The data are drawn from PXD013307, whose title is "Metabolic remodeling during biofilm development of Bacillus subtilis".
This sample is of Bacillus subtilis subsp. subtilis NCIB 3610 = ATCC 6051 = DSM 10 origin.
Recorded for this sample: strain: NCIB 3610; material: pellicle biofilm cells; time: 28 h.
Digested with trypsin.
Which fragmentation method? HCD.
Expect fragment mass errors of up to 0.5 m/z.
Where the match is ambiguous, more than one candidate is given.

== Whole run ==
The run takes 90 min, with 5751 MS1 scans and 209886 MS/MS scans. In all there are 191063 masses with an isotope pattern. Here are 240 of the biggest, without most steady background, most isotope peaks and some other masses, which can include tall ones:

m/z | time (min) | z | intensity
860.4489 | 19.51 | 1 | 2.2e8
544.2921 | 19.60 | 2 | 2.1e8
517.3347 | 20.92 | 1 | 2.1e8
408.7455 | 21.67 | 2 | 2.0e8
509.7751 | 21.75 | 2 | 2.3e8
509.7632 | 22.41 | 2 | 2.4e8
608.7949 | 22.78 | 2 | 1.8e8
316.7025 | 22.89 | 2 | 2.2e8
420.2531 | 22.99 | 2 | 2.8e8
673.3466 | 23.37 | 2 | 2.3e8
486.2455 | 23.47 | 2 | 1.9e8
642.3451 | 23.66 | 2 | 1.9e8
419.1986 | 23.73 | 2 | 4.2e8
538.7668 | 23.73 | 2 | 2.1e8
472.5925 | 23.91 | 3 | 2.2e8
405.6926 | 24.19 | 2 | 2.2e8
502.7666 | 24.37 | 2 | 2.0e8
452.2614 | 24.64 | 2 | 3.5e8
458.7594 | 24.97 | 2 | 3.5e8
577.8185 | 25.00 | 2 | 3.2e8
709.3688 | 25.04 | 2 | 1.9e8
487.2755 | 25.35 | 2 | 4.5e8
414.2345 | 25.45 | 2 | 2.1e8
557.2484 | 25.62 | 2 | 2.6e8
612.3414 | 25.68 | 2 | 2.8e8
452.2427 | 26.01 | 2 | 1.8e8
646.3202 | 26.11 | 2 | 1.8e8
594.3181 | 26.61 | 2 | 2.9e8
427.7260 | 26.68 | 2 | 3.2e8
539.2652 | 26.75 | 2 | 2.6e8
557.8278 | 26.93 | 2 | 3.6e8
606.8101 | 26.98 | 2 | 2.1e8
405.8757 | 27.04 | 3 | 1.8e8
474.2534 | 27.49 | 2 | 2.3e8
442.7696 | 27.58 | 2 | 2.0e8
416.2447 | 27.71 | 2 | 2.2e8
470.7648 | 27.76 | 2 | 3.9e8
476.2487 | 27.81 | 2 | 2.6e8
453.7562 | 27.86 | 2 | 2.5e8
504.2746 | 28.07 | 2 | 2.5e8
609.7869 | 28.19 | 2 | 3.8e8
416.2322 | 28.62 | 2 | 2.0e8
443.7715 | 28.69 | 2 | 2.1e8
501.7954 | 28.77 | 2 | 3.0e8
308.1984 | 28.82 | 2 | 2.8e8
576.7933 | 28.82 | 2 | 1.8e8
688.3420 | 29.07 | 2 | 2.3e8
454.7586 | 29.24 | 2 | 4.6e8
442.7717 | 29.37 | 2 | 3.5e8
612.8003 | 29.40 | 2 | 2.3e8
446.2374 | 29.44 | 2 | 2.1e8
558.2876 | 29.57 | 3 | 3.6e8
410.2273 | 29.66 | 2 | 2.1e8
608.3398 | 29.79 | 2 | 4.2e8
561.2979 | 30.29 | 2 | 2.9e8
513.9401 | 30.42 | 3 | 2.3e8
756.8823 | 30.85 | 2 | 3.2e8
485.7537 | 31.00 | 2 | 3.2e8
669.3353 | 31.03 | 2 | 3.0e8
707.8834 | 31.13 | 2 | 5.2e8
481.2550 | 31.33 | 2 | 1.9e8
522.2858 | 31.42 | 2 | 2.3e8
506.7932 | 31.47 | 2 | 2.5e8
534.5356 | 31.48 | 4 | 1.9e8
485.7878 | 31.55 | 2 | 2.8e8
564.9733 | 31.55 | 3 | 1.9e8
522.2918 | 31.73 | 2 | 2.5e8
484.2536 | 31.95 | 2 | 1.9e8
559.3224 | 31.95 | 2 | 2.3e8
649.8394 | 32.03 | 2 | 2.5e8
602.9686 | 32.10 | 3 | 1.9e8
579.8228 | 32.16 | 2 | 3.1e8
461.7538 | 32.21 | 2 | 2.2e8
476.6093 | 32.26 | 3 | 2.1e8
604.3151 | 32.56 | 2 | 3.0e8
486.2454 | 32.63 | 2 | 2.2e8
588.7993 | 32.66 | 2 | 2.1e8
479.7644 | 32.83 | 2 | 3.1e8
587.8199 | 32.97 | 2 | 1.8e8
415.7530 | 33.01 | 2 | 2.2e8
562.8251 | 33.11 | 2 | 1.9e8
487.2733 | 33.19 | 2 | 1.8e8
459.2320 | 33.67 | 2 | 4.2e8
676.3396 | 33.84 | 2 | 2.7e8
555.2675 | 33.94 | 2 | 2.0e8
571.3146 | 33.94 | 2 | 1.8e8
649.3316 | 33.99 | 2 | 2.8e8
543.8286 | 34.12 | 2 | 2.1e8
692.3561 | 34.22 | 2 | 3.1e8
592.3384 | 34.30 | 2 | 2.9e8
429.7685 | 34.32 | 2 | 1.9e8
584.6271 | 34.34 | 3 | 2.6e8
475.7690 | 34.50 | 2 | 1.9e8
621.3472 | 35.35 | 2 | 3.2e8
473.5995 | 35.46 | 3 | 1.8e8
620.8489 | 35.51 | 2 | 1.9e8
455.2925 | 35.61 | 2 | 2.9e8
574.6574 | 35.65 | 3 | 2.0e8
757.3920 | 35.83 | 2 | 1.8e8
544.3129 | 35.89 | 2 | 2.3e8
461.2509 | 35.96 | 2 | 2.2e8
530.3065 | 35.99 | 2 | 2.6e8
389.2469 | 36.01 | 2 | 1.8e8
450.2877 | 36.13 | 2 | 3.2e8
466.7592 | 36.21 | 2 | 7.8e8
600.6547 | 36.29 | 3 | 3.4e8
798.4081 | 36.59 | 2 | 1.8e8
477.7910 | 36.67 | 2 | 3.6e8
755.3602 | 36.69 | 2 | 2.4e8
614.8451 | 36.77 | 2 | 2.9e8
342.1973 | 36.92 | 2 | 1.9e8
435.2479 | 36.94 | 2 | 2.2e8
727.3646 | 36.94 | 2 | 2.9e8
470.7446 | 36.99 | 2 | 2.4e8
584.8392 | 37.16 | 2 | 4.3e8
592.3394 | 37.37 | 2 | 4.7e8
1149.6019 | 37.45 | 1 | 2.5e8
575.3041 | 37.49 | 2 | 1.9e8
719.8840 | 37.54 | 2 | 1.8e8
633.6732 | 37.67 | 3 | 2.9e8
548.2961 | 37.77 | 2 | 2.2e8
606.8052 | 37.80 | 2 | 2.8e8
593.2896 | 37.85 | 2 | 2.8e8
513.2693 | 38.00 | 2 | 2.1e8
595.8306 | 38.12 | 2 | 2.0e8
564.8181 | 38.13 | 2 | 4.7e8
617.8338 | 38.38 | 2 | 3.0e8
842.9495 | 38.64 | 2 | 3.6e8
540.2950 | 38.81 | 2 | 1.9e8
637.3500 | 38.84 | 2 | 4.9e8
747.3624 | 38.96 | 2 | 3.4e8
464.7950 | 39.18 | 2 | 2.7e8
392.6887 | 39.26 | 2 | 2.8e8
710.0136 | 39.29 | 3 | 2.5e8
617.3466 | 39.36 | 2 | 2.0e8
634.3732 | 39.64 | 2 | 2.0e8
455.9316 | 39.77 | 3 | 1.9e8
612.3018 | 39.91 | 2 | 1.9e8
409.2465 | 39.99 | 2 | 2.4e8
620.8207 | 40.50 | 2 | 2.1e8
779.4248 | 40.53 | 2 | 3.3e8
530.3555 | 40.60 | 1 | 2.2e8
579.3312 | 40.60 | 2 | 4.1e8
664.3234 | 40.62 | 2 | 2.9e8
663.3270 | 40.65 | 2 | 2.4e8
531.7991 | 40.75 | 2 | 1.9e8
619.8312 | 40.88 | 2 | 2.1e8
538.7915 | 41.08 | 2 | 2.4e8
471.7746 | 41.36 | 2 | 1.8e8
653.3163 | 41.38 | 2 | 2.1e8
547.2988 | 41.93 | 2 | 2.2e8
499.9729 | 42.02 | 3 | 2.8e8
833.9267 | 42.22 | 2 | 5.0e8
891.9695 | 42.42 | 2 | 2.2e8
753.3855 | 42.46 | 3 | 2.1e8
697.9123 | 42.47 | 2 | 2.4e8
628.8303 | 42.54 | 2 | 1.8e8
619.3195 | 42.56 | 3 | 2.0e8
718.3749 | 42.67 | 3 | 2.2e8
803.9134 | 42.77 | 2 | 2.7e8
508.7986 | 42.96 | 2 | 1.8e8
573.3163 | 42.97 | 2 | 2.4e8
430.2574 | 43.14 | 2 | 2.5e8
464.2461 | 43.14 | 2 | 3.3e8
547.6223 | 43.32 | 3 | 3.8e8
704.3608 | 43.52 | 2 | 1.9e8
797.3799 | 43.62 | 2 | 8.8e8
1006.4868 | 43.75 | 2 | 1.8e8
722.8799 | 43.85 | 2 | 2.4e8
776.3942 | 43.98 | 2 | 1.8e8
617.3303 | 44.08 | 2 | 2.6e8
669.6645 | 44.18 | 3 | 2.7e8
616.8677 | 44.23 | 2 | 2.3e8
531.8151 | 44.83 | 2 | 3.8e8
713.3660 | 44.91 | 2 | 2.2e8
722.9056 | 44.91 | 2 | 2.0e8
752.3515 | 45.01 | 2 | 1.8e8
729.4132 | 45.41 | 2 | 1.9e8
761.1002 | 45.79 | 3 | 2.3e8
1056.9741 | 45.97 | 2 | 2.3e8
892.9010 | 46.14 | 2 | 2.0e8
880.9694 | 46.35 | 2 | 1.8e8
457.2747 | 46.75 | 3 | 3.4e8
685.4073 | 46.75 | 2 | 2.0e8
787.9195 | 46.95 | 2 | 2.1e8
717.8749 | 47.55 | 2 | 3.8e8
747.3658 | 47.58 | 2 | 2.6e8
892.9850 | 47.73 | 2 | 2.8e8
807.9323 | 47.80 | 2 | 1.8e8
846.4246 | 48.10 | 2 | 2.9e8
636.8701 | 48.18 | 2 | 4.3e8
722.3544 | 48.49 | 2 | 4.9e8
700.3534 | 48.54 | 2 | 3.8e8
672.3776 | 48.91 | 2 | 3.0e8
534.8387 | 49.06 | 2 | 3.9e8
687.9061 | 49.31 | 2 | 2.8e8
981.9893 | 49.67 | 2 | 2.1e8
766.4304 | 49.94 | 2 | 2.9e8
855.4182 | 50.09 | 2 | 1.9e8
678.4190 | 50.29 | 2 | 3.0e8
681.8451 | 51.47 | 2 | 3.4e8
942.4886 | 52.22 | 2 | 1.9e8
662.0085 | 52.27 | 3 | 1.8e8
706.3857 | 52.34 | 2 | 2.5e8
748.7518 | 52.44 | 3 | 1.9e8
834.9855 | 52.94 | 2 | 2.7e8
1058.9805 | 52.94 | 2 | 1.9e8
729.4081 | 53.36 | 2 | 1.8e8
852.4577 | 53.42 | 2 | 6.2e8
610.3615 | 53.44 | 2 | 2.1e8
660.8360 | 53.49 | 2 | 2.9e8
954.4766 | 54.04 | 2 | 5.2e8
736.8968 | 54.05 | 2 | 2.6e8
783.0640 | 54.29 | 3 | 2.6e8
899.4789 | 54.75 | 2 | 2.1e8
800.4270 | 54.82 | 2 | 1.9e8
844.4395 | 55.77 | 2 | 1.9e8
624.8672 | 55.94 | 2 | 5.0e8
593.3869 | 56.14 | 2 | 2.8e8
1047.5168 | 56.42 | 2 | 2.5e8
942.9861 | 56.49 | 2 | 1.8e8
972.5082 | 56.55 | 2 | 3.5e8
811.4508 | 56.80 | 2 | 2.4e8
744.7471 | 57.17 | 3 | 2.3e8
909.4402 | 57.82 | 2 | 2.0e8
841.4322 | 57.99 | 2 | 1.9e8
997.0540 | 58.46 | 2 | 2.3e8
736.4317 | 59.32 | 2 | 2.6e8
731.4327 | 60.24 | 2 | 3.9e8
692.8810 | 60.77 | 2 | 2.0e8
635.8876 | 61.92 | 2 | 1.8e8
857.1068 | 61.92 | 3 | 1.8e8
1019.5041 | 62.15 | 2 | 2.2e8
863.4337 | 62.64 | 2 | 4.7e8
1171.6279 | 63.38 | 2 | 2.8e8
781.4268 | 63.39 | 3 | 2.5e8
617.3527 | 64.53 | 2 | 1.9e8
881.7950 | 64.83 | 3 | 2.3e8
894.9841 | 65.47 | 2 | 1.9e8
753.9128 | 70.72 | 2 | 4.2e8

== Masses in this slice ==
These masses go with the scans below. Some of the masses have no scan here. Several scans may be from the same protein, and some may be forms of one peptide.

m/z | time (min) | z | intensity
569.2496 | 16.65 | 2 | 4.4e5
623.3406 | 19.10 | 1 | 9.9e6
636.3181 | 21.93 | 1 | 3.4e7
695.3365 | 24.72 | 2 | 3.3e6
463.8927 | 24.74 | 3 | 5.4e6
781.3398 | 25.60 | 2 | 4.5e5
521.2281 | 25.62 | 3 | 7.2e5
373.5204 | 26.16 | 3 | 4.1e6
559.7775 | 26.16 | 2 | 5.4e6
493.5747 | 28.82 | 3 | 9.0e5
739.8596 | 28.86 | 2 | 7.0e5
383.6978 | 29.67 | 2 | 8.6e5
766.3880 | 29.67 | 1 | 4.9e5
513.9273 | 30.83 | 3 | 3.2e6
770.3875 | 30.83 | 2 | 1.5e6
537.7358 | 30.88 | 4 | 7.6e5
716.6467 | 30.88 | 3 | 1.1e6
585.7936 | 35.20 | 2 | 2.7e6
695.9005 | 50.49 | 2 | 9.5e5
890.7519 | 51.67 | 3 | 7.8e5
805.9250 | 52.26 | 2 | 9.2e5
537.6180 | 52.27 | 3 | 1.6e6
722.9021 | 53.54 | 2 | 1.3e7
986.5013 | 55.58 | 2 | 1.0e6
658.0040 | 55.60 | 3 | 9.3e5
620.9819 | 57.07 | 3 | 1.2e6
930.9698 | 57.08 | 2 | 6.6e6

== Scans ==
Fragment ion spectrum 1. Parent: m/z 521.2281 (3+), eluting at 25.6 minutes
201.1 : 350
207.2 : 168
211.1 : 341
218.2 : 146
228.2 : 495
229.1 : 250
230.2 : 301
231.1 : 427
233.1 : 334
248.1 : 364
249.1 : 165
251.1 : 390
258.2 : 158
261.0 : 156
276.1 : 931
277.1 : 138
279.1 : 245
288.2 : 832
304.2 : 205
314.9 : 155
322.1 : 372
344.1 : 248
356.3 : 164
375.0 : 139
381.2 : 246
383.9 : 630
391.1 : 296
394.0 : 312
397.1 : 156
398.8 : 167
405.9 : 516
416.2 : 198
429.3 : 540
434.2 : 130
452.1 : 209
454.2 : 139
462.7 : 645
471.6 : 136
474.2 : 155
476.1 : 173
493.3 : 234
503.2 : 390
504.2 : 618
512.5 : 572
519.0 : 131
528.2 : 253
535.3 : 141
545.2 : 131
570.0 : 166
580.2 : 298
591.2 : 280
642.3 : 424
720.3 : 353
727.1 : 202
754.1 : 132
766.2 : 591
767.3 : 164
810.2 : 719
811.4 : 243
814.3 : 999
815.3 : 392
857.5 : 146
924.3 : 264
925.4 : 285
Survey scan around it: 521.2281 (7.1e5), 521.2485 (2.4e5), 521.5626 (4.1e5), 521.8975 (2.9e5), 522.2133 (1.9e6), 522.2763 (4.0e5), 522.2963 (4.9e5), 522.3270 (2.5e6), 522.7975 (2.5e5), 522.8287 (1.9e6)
What it could be: {"YDDLMNPANHDTR": "high"}
From: Chitosanase (csn, O07921)
Peak assignments:
m/z 251.1: a2
m/z 258.2: y2-H2O
m/z 261.0: b2-H2O
m/z 276.1: y2
m/z 279.1: b2
m/z 391.1: y3
m/z 394.0: b3
m/z 405.9: y7++
m/z 416.2: b7-H2O++
m/z 462.7: y8++
m/z 528.2: y4 or y9++
m/z 642.3: y5 or y11++
m/z 810.2: y7
m/z 924.3: y8

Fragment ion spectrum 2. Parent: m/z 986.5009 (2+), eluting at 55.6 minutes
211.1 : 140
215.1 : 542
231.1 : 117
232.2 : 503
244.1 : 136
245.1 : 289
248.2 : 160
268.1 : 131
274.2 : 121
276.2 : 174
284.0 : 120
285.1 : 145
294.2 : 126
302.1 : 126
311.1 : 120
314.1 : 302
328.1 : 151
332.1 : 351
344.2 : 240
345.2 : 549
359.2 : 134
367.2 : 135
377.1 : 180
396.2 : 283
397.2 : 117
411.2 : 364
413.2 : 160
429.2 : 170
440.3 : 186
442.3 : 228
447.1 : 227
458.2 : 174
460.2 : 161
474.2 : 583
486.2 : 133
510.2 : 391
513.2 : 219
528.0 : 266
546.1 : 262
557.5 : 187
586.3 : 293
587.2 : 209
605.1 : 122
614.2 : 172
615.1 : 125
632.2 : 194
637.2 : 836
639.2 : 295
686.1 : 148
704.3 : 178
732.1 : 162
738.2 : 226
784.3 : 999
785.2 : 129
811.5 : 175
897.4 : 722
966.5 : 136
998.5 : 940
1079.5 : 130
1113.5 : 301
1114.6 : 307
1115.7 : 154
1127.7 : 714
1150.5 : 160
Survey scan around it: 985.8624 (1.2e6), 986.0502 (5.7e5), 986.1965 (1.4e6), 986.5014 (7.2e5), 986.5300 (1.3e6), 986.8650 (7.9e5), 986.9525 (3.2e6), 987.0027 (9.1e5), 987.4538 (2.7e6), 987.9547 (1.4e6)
What it could be: {"AGFTTATGDALEVVEVYTK": "fairly high"}
From: Chitosanase (csn, O07921)
Peak assignments:
m/z 231.1: y2-NH3
m/z 248.2: y2
m/z 276.2: b3
m/z 359.2: b4-H2O
m/z 377.1: b4
m/z 411.2: y3
m/z 460.2: b5-H2O
m/z 510.2: y4
m/z 632.2: b7-H2O
m/z 639.2: y5
m/z 738.2: y6
m/z 966.5: y8
m/z 1079.5: y9
m/z 1150.5: y10

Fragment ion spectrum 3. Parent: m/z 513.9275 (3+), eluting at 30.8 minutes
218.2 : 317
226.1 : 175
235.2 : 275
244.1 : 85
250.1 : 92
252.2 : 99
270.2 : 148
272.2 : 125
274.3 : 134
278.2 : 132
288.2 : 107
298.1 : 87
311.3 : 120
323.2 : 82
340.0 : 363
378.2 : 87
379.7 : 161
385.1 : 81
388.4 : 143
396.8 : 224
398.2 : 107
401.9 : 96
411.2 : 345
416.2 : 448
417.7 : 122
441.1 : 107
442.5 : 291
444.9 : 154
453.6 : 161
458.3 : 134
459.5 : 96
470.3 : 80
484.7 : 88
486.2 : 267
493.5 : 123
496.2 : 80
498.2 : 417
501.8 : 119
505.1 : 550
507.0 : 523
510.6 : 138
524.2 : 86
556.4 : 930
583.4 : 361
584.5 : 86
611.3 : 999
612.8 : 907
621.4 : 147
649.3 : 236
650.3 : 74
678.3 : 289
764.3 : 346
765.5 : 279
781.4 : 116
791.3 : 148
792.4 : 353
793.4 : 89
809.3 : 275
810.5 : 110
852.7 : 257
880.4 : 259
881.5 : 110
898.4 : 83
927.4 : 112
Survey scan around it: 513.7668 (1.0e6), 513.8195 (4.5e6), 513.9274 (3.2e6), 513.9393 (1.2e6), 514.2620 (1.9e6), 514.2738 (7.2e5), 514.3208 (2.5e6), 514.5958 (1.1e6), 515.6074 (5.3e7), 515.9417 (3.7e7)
What it could be: {"ENNYNLNGPIHVR": "high"}
From: Chitosanase (csn, O07921)
Peak assignments:
m/z 244.1: b2
m/z 274.3: y2
m/z 311.3: y5++
m/z 340.0: y6++
m/z 396.8: y7++
m/z 411.2: y3
m/z 453.6: y8++
m/z 510.6: y9++
m/z 524.2: y4
m/z 556.4: b10-H2O++
m/z 621.4: y5
m/z 678.3: y6
m/z 792.4: y7
m/z 793.4: y7 13C

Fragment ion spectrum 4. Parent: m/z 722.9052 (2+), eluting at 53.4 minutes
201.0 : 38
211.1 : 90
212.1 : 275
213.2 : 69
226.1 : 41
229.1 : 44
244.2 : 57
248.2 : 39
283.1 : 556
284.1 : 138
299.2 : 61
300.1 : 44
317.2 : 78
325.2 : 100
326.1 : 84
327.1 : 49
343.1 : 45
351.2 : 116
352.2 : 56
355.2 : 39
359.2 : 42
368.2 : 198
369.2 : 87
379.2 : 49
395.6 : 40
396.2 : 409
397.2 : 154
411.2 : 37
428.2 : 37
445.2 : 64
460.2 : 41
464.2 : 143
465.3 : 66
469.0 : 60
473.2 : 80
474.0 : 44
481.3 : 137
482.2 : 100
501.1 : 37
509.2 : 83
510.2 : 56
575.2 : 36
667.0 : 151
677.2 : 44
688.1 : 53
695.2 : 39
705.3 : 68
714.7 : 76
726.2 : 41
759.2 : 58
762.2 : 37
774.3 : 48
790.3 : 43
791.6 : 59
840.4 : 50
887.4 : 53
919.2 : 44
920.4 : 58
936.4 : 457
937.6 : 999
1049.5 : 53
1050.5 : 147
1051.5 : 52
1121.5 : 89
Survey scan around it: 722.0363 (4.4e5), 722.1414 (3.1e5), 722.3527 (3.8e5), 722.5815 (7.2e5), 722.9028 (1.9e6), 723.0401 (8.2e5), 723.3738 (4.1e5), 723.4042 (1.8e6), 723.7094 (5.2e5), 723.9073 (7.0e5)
What it could be: {"LPNALPNNFFGIK": "high"}
From: Sporulation-delaying protein SdpA (sdpA, O34889)
Peak assignments:
m/z 211.1: b2
m/z 299.2: y3-H2O
m/z 317.2: y3
m/z 325.2: b3
m/z 368.2: a4
m/z 379.2: b4-NH3
m/z 396.2: b4
m/z 397.2: b4 13C
m/z 464.2: y4
m/z 481.3: a5
m/z 509.2: b5
m/z 936.4: y8
m/z 1049.5: y9

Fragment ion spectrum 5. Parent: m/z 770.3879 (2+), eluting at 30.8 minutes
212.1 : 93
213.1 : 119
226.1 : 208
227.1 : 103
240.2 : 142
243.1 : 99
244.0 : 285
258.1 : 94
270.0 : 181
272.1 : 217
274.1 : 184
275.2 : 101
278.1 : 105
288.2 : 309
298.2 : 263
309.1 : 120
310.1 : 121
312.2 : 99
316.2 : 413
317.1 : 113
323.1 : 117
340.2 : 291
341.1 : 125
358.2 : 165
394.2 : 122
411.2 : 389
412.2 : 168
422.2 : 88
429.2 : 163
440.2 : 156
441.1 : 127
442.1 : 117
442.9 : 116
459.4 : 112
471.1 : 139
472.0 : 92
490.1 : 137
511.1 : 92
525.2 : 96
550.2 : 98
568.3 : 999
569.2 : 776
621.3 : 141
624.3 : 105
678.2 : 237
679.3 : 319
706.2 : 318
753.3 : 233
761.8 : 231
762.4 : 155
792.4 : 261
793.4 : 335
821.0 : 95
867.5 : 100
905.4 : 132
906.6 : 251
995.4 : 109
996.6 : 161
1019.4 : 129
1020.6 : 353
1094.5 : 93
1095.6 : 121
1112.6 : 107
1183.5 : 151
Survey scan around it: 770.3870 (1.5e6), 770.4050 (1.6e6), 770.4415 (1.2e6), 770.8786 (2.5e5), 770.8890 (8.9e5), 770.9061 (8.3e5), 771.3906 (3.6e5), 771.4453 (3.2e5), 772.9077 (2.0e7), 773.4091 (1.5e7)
The same neutral mass as scan 3, in a different charge state and at about the same time. Shared peaks include that scan's b2, y2, y3, y5, y6 and y7.
What it could be: {"ENNYNLNGPIHVR": "high"}
From: Chitosanase (csn, O07921)
Peak assignments:
m/z 244.0: b2
m/z 274.1: y2
m/z 358.2: b3
m/z 394.2: y3-NH3
m/z 411.2: y3
m/z 621.3: y5
m/z 678.2: y6
m/z 706.2: y12++
m/z 792.4: y7
m/z 905.4: y8
m/z 1019.4: y9

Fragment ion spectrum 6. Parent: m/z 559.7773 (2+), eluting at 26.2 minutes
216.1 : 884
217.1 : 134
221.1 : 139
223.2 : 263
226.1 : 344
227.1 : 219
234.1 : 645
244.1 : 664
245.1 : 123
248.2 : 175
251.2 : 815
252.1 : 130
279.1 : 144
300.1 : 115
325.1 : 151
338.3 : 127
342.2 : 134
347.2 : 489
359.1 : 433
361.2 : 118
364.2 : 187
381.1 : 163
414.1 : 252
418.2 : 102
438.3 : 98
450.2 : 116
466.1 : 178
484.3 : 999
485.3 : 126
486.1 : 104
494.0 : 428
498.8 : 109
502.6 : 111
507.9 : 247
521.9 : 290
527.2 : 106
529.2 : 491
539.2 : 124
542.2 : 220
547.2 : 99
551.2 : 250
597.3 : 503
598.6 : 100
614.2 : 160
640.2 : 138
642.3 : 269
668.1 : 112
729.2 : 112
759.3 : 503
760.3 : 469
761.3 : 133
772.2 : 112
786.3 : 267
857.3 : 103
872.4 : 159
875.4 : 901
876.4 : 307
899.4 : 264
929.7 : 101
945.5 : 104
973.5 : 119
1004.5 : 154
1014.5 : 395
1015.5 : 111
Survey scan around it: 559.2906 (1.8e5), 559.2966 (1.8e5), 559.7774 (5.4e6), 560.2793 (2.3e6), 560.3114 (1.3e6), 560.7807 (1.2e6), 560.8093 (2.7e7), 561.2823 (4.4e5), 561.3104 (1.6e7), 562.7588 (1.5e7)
What it could be: {"NEDYIHLSK": "high"}
From: Sporulation-delaying protein SdpA (sdpA, O34889)
Peak assignments:
m/z 216.1: a2
m/z 226.1: b2-H2O
m/z 234.1: y2
m/z 244.1: b2
m/z 342.2: b3-NH3
m/z 347.2: y3
m/z 359.1: b3
m/z 438.3: y7++
m/z 484.3: y4
m/z 485.3: y4 13C
m/z 597.3: y5
m/z 772.2: b6
m/z 875.4: y7
m/z 876.4: y7 13C
m/z 1004.5: y8

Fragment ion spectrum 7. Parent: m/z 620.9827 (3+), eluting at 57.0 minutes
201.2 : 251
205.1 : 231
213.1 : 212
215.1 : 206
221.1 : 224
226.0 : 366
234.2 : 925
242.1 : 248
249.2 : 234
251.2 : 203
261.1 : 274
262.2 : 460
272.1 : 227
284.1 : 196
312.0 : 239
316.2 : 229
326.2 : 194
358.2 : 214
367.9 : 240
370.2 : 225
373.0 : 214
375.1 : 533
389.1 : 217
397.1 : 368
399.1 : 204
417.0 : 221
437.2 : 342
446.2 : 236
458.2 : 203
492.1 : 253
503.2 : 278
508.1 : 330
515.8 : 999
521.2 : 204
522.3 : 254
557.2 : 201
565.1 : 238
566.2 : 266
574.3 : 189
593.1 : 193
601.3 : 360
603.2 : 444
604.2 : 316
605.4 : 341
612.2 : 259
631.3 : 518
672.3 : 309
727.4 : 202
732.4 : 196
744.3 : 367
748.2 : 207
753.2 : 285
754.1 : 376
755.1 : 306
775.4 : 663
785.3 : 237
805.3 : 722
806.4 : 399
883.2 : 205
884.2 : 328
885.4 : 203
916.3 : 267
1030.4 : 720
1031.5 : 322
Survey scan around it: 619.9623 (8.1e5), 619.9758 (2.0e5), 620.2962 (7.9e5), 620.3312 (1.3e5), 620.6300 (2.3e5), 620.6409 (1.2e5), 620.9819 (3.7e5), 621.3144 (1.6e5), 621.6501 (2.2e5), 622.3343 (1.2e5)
What it could be: {"NFLQQLSPQGFGFYSK": "high"}
From: Sporulation-delaying protein SdpA (sdpA, O34889)
Peak assignments:
m/z 234.2: y2
m/z 262.2: b2
m/z 375.1: b3
m/z 397.1: y3
m/z 503.2: b4
m/z 515.8: y9++
m/z 557.2: b10++
m/z 601.3: y5
m/z 631.3: b5 or b11++
m/z 727.4: b6-NH3
m/z 744.3: b6 or y13++
m/z 748.2: y6
m/z 805.3: y7
m/z 806.4: y7 13C
m/z 916.3: y8-NH3
m/z 1030.4: y9
m/z 1031.5: y9 13C

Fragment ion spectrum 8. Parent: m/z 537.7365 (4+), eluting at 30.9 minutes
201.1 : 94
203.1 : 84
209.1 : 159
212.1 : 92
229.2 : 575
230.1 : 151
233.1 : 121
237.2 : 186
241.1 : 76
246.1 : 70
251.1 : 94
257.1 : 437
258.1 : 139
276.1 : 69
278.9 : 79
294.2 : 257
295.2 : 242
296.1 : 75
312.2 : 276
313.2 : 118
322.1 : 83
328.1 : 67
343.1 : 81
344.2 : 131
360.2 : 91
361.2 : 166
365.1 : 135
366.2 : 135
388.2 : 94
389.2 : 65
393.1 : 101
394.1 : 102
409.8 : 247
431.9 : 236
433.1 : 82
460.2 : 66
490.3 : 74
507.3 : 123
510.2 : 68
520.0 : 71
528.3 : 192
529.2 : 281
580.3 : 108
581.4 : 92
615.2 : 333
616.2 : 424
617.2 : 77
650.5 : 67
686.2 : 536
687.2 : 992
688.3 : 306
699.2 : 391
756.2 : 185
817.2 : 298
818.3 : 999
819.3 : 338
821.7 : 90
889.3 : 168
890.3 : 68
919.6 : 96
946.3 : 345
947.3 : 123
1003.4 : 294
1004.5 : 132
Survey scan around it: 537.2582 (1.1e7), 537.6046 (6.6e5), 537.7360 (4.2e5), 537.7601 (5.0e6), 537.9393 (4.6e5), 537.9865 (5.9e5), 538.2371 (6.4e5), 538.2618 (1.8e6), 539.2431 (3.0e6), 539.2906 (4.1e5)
Against scan 1, the neutral mass is about 586.25 Da heavier. The peaks in common include that scan's b2 and b3. Moved by the same mass, divided by the ion's charge: that scan's y7++ to 699.2 (y11++ here), y8++ to 756.2 (y12++ here).
What it could be: {"YDDLMNPANHDTRDEWR": "high"}
From: Chitosanase (csn, O07921)
Peak assignments:
m/z 251.1: a2
m/z 278.9: b2
m/z 343.1: y2-H2O
m/z 344.2: y2-NH3
m/z 361.2: y2
m/z 366.2: a3
m/z 394.1: b3
m/z 431.9: y6++
m/z 490.3: y3
m/z 507.3: b4
m/z 615.2: y9++
m/z 650.5: y10++
m/z 699.2: y11++
m/z 756.2: y12++
m/z 821.7: y13++

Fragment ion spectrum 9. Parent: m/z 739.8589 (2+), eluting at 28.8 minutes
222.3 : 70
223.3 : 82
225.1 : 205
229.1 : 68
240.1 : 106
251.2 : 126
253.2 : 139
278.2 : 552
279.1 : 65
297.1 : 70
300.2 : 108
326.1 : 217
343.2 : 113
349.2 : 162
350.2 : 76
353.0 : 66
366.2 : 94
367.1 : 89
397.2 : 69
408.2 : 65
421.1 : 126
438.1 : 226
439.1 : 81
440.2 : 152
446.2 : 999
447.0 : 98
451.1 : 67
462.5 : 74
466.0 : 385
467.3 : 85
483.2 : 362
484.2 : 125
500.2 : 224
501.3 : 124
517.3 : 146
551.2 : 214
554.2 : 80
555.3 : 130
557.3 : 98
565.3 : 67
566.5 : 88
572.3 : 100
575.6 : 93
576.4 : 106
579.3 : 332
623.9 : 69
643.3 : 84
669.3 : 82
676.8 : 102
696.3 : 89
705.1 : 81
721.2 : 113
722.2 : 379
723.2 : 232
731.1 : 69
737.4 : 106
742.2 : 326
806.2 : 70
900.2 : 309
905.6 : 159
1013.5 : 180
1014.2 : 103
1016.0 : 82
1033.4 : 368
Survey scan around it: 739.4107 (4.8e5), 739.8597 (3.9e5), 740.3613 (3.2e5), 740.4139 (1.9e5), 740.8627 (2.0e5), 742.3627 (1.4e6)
What it could be: {"VNDHLYYQPAMK": "high"}
From: Chitosanase (csn, O07921)
Peak assignments:
m/z 278.2: y2
m/z 349.2: y3
m/z 438.1: a4
m/z 446.2: y4
m/z 447.0: y4 13C
m/z 466.0: b4
m/z 551.2: a5
m/z 557.3: y5-NH3
m/z 579.3: b5
m/z 737.4: y6
m/z 742.2: b6
m/z 900.2: y7
m/z 1013.5: y8
m/z 1033.4: b8

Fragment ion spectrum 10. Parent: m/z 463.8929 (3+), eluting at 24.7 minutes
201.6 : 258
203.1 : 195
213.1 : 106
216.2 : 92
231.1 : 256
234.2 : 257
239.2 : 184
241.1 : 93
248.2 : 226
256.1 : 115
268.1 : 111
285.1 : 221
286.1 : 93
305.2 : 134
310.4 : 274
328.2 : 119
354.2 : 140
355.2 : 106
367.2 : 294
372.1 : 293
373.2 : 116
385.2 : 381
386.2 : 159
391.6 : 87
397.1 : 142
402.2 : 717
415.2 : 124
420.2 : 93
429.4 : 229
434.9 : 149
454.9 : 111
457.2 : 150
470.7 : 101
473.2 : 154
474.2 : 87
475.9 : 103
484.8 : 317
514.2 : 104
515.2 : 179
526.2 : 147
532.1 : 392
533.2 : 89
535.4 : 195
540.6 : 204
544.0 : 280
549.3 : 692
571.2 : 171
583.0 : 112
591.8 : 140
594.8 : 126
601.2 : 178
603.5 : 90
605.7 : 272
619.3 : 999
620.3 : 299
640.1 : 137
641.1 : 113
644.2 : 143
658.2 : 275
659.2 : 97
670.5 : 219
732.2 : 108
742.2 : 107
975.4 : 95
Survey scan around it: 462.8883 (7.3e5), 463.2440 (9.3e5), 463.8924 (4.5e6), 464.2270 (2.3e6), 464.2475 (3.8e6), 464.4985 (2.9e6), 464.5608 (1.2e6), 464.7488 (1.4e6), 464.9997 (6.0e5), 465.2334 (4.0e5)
What it could be: {"SPTEENISFHTK": "high"}
From: Sporulation-delaying protein SdpA (sdpA, O34889)
Peak assignments:
m/z 248.2: y2
m/z 268.1: b3-H2O
m/z 367.2: y3-H2O or y6++
m/z 385.2: y3
m/z 415.2: b4
m/z 514.2: y4-H2O
m/z 515.2: y4-NH3
m/z 526.2: b5-H2O
m/z 532.1: y4
m/z 533.2: y4 13C
m/z 601.2: y5-H2O
m/z 603.5: y10++
m/z 619.3: y5
m/z 620.3: y5 13C
m/z 658.2: b6
m/z 659.2: b6 13C
m/z 732.2: y6
m/z 975.4: y8

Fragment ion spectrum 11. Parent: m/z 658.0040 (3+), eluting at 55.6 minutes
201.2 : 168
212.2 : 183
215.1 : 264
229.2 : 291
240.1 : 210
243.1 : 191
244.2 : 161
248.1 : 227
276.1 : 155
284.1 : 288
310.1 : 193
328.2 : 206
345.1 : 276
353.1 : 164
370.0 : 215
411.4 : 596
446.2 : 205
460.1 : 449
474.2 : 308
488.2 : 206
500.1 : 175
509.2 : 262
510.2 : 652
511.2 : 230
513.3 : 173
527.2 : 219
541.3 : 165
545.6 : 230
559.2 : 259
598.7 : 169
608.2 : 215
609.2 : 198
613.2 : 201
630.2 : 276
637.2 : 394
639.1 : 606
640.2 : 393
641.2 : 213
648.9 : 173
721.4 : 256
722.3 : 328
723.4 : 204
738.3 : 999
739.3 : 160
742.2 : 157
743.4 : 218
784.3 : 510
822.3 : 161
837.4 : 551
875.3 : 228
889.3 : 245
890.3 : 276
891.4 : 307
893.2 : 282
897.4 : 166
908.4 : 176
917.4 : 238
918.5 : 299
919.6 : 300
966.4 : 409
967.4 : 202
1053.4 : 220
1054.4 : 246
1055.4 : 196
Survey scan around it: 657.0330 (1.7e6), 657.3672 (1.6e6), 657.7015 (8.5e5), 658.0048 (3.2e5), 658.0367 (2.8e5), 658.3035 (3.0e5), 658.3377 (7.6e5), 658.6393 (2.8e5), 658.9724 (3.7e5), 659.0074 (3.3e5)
The same neutral mass as scan 2, in a different charge state and at about the same time. Shared peaks include scan 2's b3, y2, y4, y5, y6 and y8.
What it could be: {"AGFTTATGDALEVVEVYTK": "high"}
From: Chitosanase (csn, O07921)
Peak assignments:
m/z 248.1: y2
m/z 276.1: b3
m/z 411.4: b9++ or y3
m/z 510.2: y4
m/z 511.2: y4 13C
m/z 559.2: b12-H2O++
m/z 639.1: y5
m/z 738.3: y6
m/z 739.3: y6 13C
m/z 822.3: b9
m/z 837.4: y7
m/z 875.3: b10-H2O
m/z 966.4: y8
m/z 967.4: y8 13C

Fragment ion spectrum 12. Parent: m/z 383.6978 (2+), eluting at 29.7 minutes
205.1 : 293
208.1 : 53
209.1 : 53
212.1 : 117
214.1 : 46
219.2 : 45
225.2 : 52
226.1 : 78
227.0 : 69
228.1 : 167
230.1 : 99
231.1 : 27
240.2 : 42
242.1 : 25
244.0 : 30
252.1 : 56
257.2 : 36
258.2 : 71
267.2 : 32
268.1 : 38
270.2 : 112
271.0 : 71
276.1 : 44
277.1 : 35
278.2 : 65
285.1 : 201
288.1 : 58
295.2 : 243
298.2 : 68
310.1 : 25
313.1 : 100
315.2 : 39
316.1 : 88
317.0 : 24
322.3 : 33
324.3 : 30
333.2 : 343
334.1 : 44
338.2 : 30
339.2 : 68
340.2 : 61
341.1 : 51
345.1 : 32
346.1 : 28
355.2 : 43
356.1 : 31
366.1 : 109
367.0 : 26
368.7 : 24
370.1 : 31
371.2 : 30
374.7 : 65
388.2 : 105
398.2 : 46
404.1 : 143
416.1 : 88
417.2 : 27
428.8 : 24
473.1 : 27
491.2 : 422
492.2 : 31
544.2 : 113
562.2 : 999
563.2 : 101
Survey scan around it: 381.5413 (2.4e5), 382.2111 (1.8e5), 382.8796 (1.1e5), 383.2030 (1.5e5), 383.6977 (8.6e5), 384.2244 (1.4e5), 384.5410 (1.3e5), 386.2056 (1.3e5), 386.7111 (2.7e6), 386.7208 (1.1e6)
What it could be: {"GFASAWK": "high"}
From: Chitosanase (csn, O07921)
Peak assignments:
m/z 205.1: b2
m/z 276.1: b3
m/z 315.2: y2-H2O
m/z 316.1: y2-NH3
m/z 333.2: y2
m/z 345.1: b4-H2O
m/z 404.1: y3
m/z 416.1: b5-H2O
m/z 417.2: b5-H2O 13C
m/z 473.1: y4-H2O
m/z 491.2: y4
m/z 492.2: y4 13C
m/z 562.2: y5
m/z 563.2: y5 13C

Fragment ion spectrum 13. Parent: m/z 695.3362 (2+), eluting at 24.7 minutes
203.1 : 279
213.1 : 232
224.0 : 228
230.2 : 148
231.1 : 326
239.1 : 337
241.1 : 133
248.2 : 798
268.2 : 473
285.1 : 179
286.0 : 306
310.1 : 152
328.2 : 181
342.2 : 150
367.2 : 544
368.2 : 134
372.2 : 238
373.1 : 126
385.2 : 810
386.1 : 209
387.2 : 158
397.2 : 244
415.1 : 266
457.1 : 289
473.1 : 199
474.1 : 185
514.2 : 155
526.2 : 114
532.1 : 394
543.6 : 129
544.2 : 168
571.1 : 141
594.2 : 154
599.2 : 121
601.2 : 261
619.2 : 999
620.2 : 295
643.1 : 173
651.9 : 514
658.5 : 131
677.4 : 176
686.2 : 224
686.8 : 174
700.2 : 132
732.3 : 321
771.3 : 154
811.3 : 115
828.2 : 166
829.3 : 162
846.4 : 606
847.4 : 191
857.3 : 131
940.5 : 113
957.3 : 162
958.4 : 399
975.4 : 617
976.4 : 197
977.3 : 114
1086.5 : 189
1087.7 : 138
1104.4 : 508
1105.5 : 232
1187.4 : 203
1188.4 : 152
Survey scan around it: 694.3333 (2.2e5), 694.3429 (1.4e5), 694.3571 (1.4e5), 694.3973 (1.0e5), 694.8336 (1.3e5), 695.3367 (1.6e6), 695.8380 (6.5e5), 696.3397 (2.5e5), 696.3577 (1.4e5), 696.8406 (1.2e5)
Same neutral mass as scan 10, at another charge and at about the same time. Shared peaks include scan 10's b4, y2, y3, y4, y5, y6 and y8.
What it could be: {"SPTEENISFHTK": "high"}
From: Sporulation-delaying protein SdpA (sdpA, O34889)
Peak assignments:
m/z 248.2: y2
m/z 286.0: b3
m/z 367.2: y6++ or y3-H2O
m/z 385.2: y3
m/z 386.1: y3 13C
m/z 397.2: b4-H2O
m/z 415.1: b4
m/z 514.2: y4-H2O
m/z 526.2: b5-H2O
m/z 532.1: y4
m/z 601.2: y5-H2O
m/z 619.2: y5
m/z 620.2: y5 13C
m/z 651.9: y11++
m/z 686.2: parent-H2O++
m/z 732.3: y6
m/z 771.3: b7
m/z 846.4: y7
m/z 847.4: y7 13C
m/z 975.4: y8
m/z 976.4: y8 13C
m/z 1104.4: y9
m/z 1105.5: y9 13C

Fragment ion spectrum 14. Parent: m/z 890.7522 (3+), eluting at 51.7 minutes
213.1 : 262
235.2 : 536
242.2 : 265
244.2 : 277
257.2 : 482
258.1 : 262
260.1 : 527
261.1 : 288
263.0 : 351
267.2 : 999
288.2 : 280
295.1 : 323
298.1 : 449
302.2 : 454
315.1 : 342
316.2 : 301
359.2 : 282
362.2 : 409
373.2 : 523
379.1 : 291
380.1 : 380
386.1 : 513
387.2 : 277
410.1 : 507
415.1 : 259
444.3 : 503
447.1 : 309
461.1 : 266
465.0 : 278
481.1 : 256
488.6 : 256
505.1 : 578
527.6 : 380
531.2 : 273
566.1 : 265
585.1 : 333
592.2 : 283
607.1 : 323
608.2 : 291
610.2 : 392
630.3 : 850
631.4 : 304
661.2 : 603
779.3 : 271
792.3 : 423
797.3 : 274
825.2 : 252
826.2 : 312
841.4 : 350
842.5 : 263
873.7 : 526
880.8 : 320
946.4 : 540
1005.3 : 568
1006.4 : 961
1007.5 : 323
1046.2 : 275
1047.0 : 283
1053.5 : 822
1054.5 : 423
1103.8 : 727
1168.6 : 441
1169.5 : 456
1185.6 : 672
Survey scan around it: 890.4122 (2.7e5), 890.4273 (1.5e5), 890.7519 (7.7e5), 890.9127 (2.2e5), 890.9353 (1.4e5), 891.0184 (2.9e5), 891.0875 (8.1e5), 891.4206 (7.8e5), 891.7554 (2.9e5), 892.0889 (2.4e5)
What it could be: {"AVMYDTVIQHGDGDDPDSFYALIK": "high"}
From: Chitosanase (csn, O07921)
Peak assignments:
m/z 242.2: y2-H2O
m/z 260.1: y2
m/z 302.2: b3
m/z 373.2: y3
m/z 444.3: y4
m/z 465.0: b4
m/z 825.2: y15++
m/z 841.4: y7
m/z 946.4: y17++
m/z 1046.2: y19++
m/z 1053.5: y9
m/z 1054.5: y9 13C
m/z 1103.8: y20++
m/z 1168.6: y10

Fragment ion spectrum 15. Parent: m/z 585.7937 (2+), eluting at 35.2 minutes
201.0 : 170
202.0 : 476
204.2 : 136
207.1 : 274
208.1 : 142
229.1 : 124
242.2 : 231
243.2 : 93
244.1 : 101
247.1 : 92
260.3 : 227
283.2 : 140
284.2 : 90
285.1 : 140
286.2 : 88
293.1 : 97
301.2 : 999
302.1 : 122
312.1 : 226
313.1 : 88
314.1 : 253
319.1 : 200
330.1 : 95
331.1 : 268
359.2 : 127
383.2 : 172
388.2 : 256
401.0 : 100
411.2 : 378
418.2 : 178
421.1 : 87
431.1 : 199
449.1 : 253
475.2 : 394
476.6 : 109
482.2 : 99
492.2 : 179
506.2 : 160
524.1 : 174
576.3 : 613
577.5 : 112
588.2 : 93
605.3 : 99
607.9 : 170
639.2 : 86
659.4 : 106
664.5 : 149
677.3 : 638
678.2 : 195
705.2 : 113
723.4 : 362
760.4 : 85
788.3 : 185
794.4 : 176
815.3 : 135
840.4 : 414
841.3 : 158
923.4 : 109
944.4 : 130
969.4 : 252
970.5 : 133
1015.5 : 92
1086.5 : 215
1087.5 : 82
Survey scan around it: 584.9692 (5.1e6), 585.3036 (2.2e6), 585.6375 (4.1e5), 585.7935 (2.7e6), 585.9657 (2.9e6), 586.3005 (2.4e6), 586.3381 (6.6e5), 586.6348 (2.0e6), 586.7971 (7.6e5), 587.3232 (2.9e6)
What it could be: {"SNEYGNFVIK": "high"}
From: Chitosanase (csn, O07921)
Peak assignments:
m/z 202.0: b2
m/z 242.2: y2-H2O
m/z 260.3: y2
m/z 314.1: b3-NH3
m/z 331.1: b3
m/z 359.2: y3
m/z 506.2: y4
m/z 677.3: y6
m/z 678.2: y6 13C
m/z 840.4: y7
m/z 841.3: y7 13C
m/z 969.4: y8
m/z 970.5: y8 13C

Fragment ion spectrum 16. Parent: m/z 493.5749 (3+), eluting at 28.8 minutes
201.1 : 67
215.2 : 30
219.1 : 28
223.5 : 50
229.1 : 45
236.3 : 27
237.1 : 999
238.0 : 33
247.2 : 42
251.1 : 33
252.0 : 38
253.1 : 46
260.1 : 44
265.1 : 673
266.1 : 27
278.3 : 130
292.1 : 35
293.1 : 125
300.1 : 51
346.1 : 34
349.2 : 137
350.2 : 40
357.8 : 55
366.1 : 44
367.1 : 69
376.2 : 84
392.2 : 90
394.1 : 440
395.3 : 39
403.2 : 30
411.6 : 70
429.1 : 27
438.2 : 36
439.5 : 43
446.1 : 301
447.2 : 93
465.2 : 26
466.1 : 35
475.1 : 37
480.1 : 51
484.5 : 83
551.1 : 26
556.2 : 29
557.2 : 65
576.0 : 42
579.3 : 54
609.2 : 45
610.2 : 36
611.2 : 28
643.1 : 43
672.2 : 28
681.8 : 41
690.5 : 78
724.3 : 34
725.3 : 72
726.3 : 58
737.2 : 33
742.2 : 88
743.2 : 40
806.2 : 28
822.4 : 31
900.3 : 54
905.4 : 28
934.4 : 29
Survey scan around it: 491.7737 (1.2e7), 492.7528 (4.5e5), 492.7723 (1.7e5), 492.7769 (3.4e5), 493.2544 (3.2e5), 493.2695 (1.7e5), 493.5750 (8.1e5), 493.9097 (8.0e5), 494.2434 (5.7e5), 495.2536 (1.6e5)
Same neutral mass as scan 9, at another charge and at about the same time. Shared peaks include that scan's b4, b5, b6, y2, y3, y4, y6 and y7.
What it could be: {"VNDHLYYQPAMK": "high"}
From: Chitosanase (csn, O07921)
Peak assignments:
m/z 278.3: y2
m/z 349.2: y3
m/z 350.2: y3 13C
m/z 446.1: y4
m/z 447.2: y4 13C
m/z 466.1: b4
m/z 579.3: b5
m/z 737.2: y6
m/z 742.2: b6
m/z 743.2: b6 13C
m/z 900.3: y7
m/z 905.4: b7

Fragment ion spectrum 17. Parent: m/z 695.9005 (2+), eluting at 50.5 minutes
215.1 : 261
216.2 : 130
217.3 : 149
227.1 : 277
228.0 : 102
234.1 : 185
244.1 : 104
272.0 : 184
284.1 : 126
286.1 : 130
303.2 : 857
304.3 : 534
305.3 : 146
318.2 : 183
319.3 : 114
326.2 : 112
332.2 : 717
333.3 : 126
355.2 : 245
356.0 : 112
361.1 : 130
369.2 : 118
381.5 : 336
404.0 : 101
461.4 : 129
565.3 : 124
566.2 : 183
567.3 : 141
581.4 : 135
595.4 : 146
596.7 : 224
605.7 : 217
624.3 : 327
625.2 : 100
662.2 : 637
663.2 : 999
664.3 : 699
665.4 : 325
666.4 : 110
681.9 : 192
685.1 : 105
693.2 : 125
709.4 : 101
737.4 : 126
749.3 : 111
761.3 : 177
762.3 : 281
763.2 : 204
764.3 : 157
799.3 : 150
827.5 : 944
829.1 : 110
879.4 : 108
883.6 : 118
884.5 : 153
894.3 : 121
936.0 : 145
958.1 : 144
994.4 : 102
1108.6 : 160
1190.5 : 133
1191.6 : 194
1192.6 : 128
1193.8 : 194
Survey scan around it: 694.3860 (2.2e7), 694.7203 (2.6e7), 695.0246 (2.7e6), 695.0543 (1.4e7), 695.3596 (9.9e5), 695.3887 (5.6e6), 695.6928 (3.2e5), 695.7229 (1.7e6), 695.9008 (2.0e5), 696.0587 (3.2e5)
What it could be: unknown

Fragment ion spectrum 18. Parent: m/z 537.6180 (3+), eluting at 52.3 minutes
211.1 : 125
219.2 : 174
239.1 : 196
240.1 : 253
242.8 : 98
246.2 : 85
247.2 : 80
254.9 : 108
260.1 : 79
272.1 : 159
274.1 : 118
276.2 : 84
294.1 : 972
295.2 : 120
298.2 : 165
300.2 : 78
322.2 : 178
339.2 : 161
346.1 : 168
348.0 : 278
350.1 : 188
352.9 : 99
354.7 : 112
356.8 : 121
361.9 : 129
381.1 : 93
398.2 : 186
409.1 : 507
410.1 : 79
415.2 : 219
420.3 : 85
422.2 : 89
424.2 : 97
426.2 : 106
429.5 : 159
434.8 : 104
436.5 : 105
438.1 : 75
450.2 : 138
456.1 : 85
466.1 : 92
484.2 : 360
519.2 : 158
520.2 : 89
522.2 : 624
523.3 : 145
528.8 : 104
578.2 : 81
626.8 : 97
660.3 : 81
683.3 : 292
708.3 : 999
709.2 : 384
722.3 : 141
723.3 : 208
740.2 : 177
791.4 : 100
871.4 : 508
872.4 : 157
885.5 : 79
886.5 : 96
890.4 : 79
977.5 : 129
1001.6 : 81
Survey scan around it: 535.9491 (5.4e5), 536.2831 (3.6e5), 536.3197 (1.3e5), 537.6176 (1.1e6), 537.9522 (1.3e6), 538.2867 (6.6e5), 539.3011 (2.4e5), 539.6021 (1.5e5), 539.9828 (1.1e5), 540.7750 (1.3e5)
What it could be: {"QKPLSWYWIDFK": "high"}
From: Sporulation-delaying protein SdpA (sdpA, O34889)
Peak assignments:
m/z 294.1: y2
m/z 354.7: y5++
m/z 409.1: y3
m/z 410.1: y3 13C
m/z 436.5: y6++
m/z 450.2: b4-NH3
m/z 522.2: y4
m/z 523.3: y4 13C
m/z 708.3: y5
m/z 709.2: y5 13C
m/z 722.3: b6-H2O
m/z 871.4: y6
m/z 872.4: y6 13C
m/z 885.5: b7-H2O

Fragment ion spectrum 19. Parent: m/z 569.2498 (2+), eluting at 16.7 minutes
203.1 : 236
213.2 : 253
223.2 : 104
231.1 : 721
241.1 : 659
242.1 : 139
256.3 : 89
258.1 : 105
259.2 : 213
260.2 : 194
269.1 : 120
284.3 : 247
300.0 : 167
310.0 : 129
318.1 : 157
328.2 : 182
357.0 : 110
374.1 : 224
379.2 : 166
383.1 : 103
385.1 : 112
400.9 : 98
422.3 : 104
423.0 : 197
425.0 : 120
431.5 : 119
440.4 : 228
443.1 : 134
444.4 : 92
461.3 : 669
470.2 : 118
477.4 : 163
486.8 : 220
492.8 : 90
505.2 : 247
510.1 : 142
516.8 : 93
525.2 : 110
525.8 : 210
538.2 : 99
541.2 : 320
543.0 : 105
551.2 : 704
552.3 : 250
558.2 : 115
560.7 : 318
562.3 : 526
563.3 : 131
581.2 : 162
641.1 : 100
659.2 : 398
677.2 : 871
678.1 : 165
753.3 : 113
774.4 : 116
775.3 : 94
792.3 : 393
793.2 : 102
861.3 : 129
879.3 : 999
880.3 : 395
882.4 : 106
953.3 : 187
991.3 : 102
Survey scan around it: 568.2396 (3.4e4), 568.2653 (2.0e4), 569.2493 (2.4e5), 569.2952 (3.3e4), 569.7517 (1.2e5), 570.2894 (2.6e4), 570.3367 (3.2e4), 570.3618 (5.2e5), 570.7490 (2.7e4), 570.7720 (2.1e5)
What it could be: {"EESDDTSNLK": "high"}
From: Chitosanase (csn, O07921)
Peak assignments:
m/z 231.1: a2
m/z 241.1: b2-H2O
m/z 259.2: b2
m/z 318.1: a3
m/z 328.2: b3-H2O
m/z 374.1: y3
m/z 440.4: y8++
m/z 443.1: b4-H2O
m/z 461.3: y4 or b4
m/z 558.2: b5-H2O
m/z 562.3: y5
m/z 563.3: y5 13C
m/z 659.2: b6-H2O
m/z 677.2: y6 or b6
m/z 774.4: y7-H2O
m/z 792.3: y7
m/z 793.2: y7 13C
m/z 861.3: b8-NH3 or y8-H2O
m/z 879.3: y8
m/z 880.3: y8 13C
m/z 991.3: b9

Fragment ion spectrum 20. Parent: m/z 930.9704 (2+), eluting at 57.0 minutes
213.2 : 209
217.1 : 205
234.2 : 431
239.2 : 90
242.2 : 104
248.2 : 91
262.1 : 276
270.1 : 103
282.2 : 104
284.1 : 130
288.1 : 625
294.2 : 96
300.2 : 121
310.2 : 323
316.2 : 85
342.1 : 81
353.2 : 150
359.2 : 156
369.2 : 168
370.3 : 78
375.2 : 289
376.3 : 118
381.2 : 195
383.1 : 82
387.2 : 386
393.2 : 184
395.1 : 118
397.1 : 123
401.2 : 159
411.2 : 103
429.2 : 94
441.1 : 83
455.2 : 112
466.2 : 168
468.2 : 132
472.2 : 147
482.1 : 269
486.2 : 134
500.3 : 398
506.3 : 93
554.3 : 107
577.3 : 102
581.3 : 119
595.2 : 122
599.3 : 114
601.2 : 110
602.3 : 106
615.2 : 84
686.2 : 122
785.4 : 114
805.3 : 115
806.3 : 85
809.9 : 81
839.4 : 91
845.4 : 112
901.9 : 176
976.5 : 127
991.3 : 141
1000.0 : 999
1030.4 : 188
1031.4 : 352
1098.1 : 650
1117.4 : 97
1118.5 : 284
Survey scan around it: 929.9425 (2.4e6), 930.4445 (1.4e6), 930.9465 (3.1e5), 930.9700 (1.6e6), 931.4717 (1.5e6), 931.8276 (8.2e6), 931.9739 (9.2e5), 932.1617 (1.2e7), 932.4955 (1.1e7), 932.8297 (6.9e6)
Same neutral mass as scan 7, at another charge and at about the same time. The peaks in common include scan 7's b2, b3, y3, y5, y7 and y9.
What it could be: {"NFLQQLSPQGFGFYSK": "fairly high"}
From: Sporulation-delaying protein SdpA (sdpA, O34889)
Peak assignments:
m/z 217.1: y2-NH3
m/z 234.2: y2 or a2
m/z 262.1: b2
m/z 375.2: b3
m/z 397.1: y3
m/z 486.2: b4-NH3
m/z 601.2: y5
m/z 805.3: y7
m/z 1030.4: y9
m/z 1117.4: y10

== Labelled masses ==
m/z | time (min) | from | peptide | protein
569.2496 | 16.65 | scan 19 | EESDDTSNLK | csn
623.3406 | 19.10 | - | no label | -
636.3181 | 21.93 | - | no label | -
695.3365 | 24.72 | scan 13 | SPTEENISFHTK | sdpA
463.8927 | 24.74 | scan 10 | SPTEENISFHTK | sdpA
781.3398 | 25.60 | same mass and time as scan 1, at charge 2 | YDDLMNPANHDTR | csn
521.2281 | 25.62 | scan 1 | YDDLMNPANHDTR | csn
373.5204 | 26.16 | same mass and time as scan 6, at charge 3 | NEDYIHLSK | sdpA
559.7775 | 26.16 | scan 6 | NEDYIHLSK | sdpA
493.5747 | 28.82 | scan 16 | VNDHLYYQPAMK | csn
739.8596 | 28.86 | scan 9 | VNDHLYYQPAMK | csn
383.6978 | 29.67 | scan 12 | GFASAWK | csn
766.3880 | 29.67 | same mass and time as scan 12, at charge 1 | GFASAWK | csn
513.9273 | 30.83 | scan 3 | ENNYNLNGPIHVR | csn
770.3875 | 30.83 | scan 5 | ENNYNLNGPIHVR | csn
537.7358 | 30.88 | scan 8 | YDDLMNPANHDTRDEWR | csn
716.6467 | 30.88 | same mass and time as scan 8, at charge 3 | YDDLMNPANHDTRDEWR | csn
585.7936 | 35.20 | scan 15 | SNEYGNFVIK | csn
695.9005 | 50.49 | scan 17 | no label | -
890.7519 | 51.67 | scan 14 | AVMYDTVIQHGDGDDPDSFYALIK | csn
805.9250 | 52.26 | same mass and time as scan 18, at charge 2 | QKPLSWYWIDFK | sdpA
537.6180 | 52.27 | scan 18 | QKPLSWYWIDFK | sdpA
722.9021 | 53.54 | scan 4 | LPNALPNNFFGIK | sdpA
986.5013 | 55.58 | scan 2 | AGFTTATGDALEVVEVYTK | csn
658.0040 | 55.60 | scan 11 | AGFTTATGDALEVVEVYTK | csn
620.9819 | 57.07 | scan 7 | NFLQQLSPQGFGFYSK | sdpA
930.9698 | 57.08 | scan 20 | NFLQQLSPQGFGFYSK | sdpA

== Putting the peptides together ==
- Scans 1, 2, 3, 5, 8, 9, 11, 12, 14, 15, 16 and 19: 9 peptides of Chitosanase (csn, O07921). These scans cover residues 79-97, 117-133, 148-159, 173-196, 224-240 and 255-277 of its 277 residues.
- Scans 4, 6, 7, 10, 13, 18 and 20: 5 peptides of Sporulation-delaying protein SdpA (sdpA, O34889). These scans cover residues 26-53, 58-70, 116-124 and 132-143 of its 158 residues.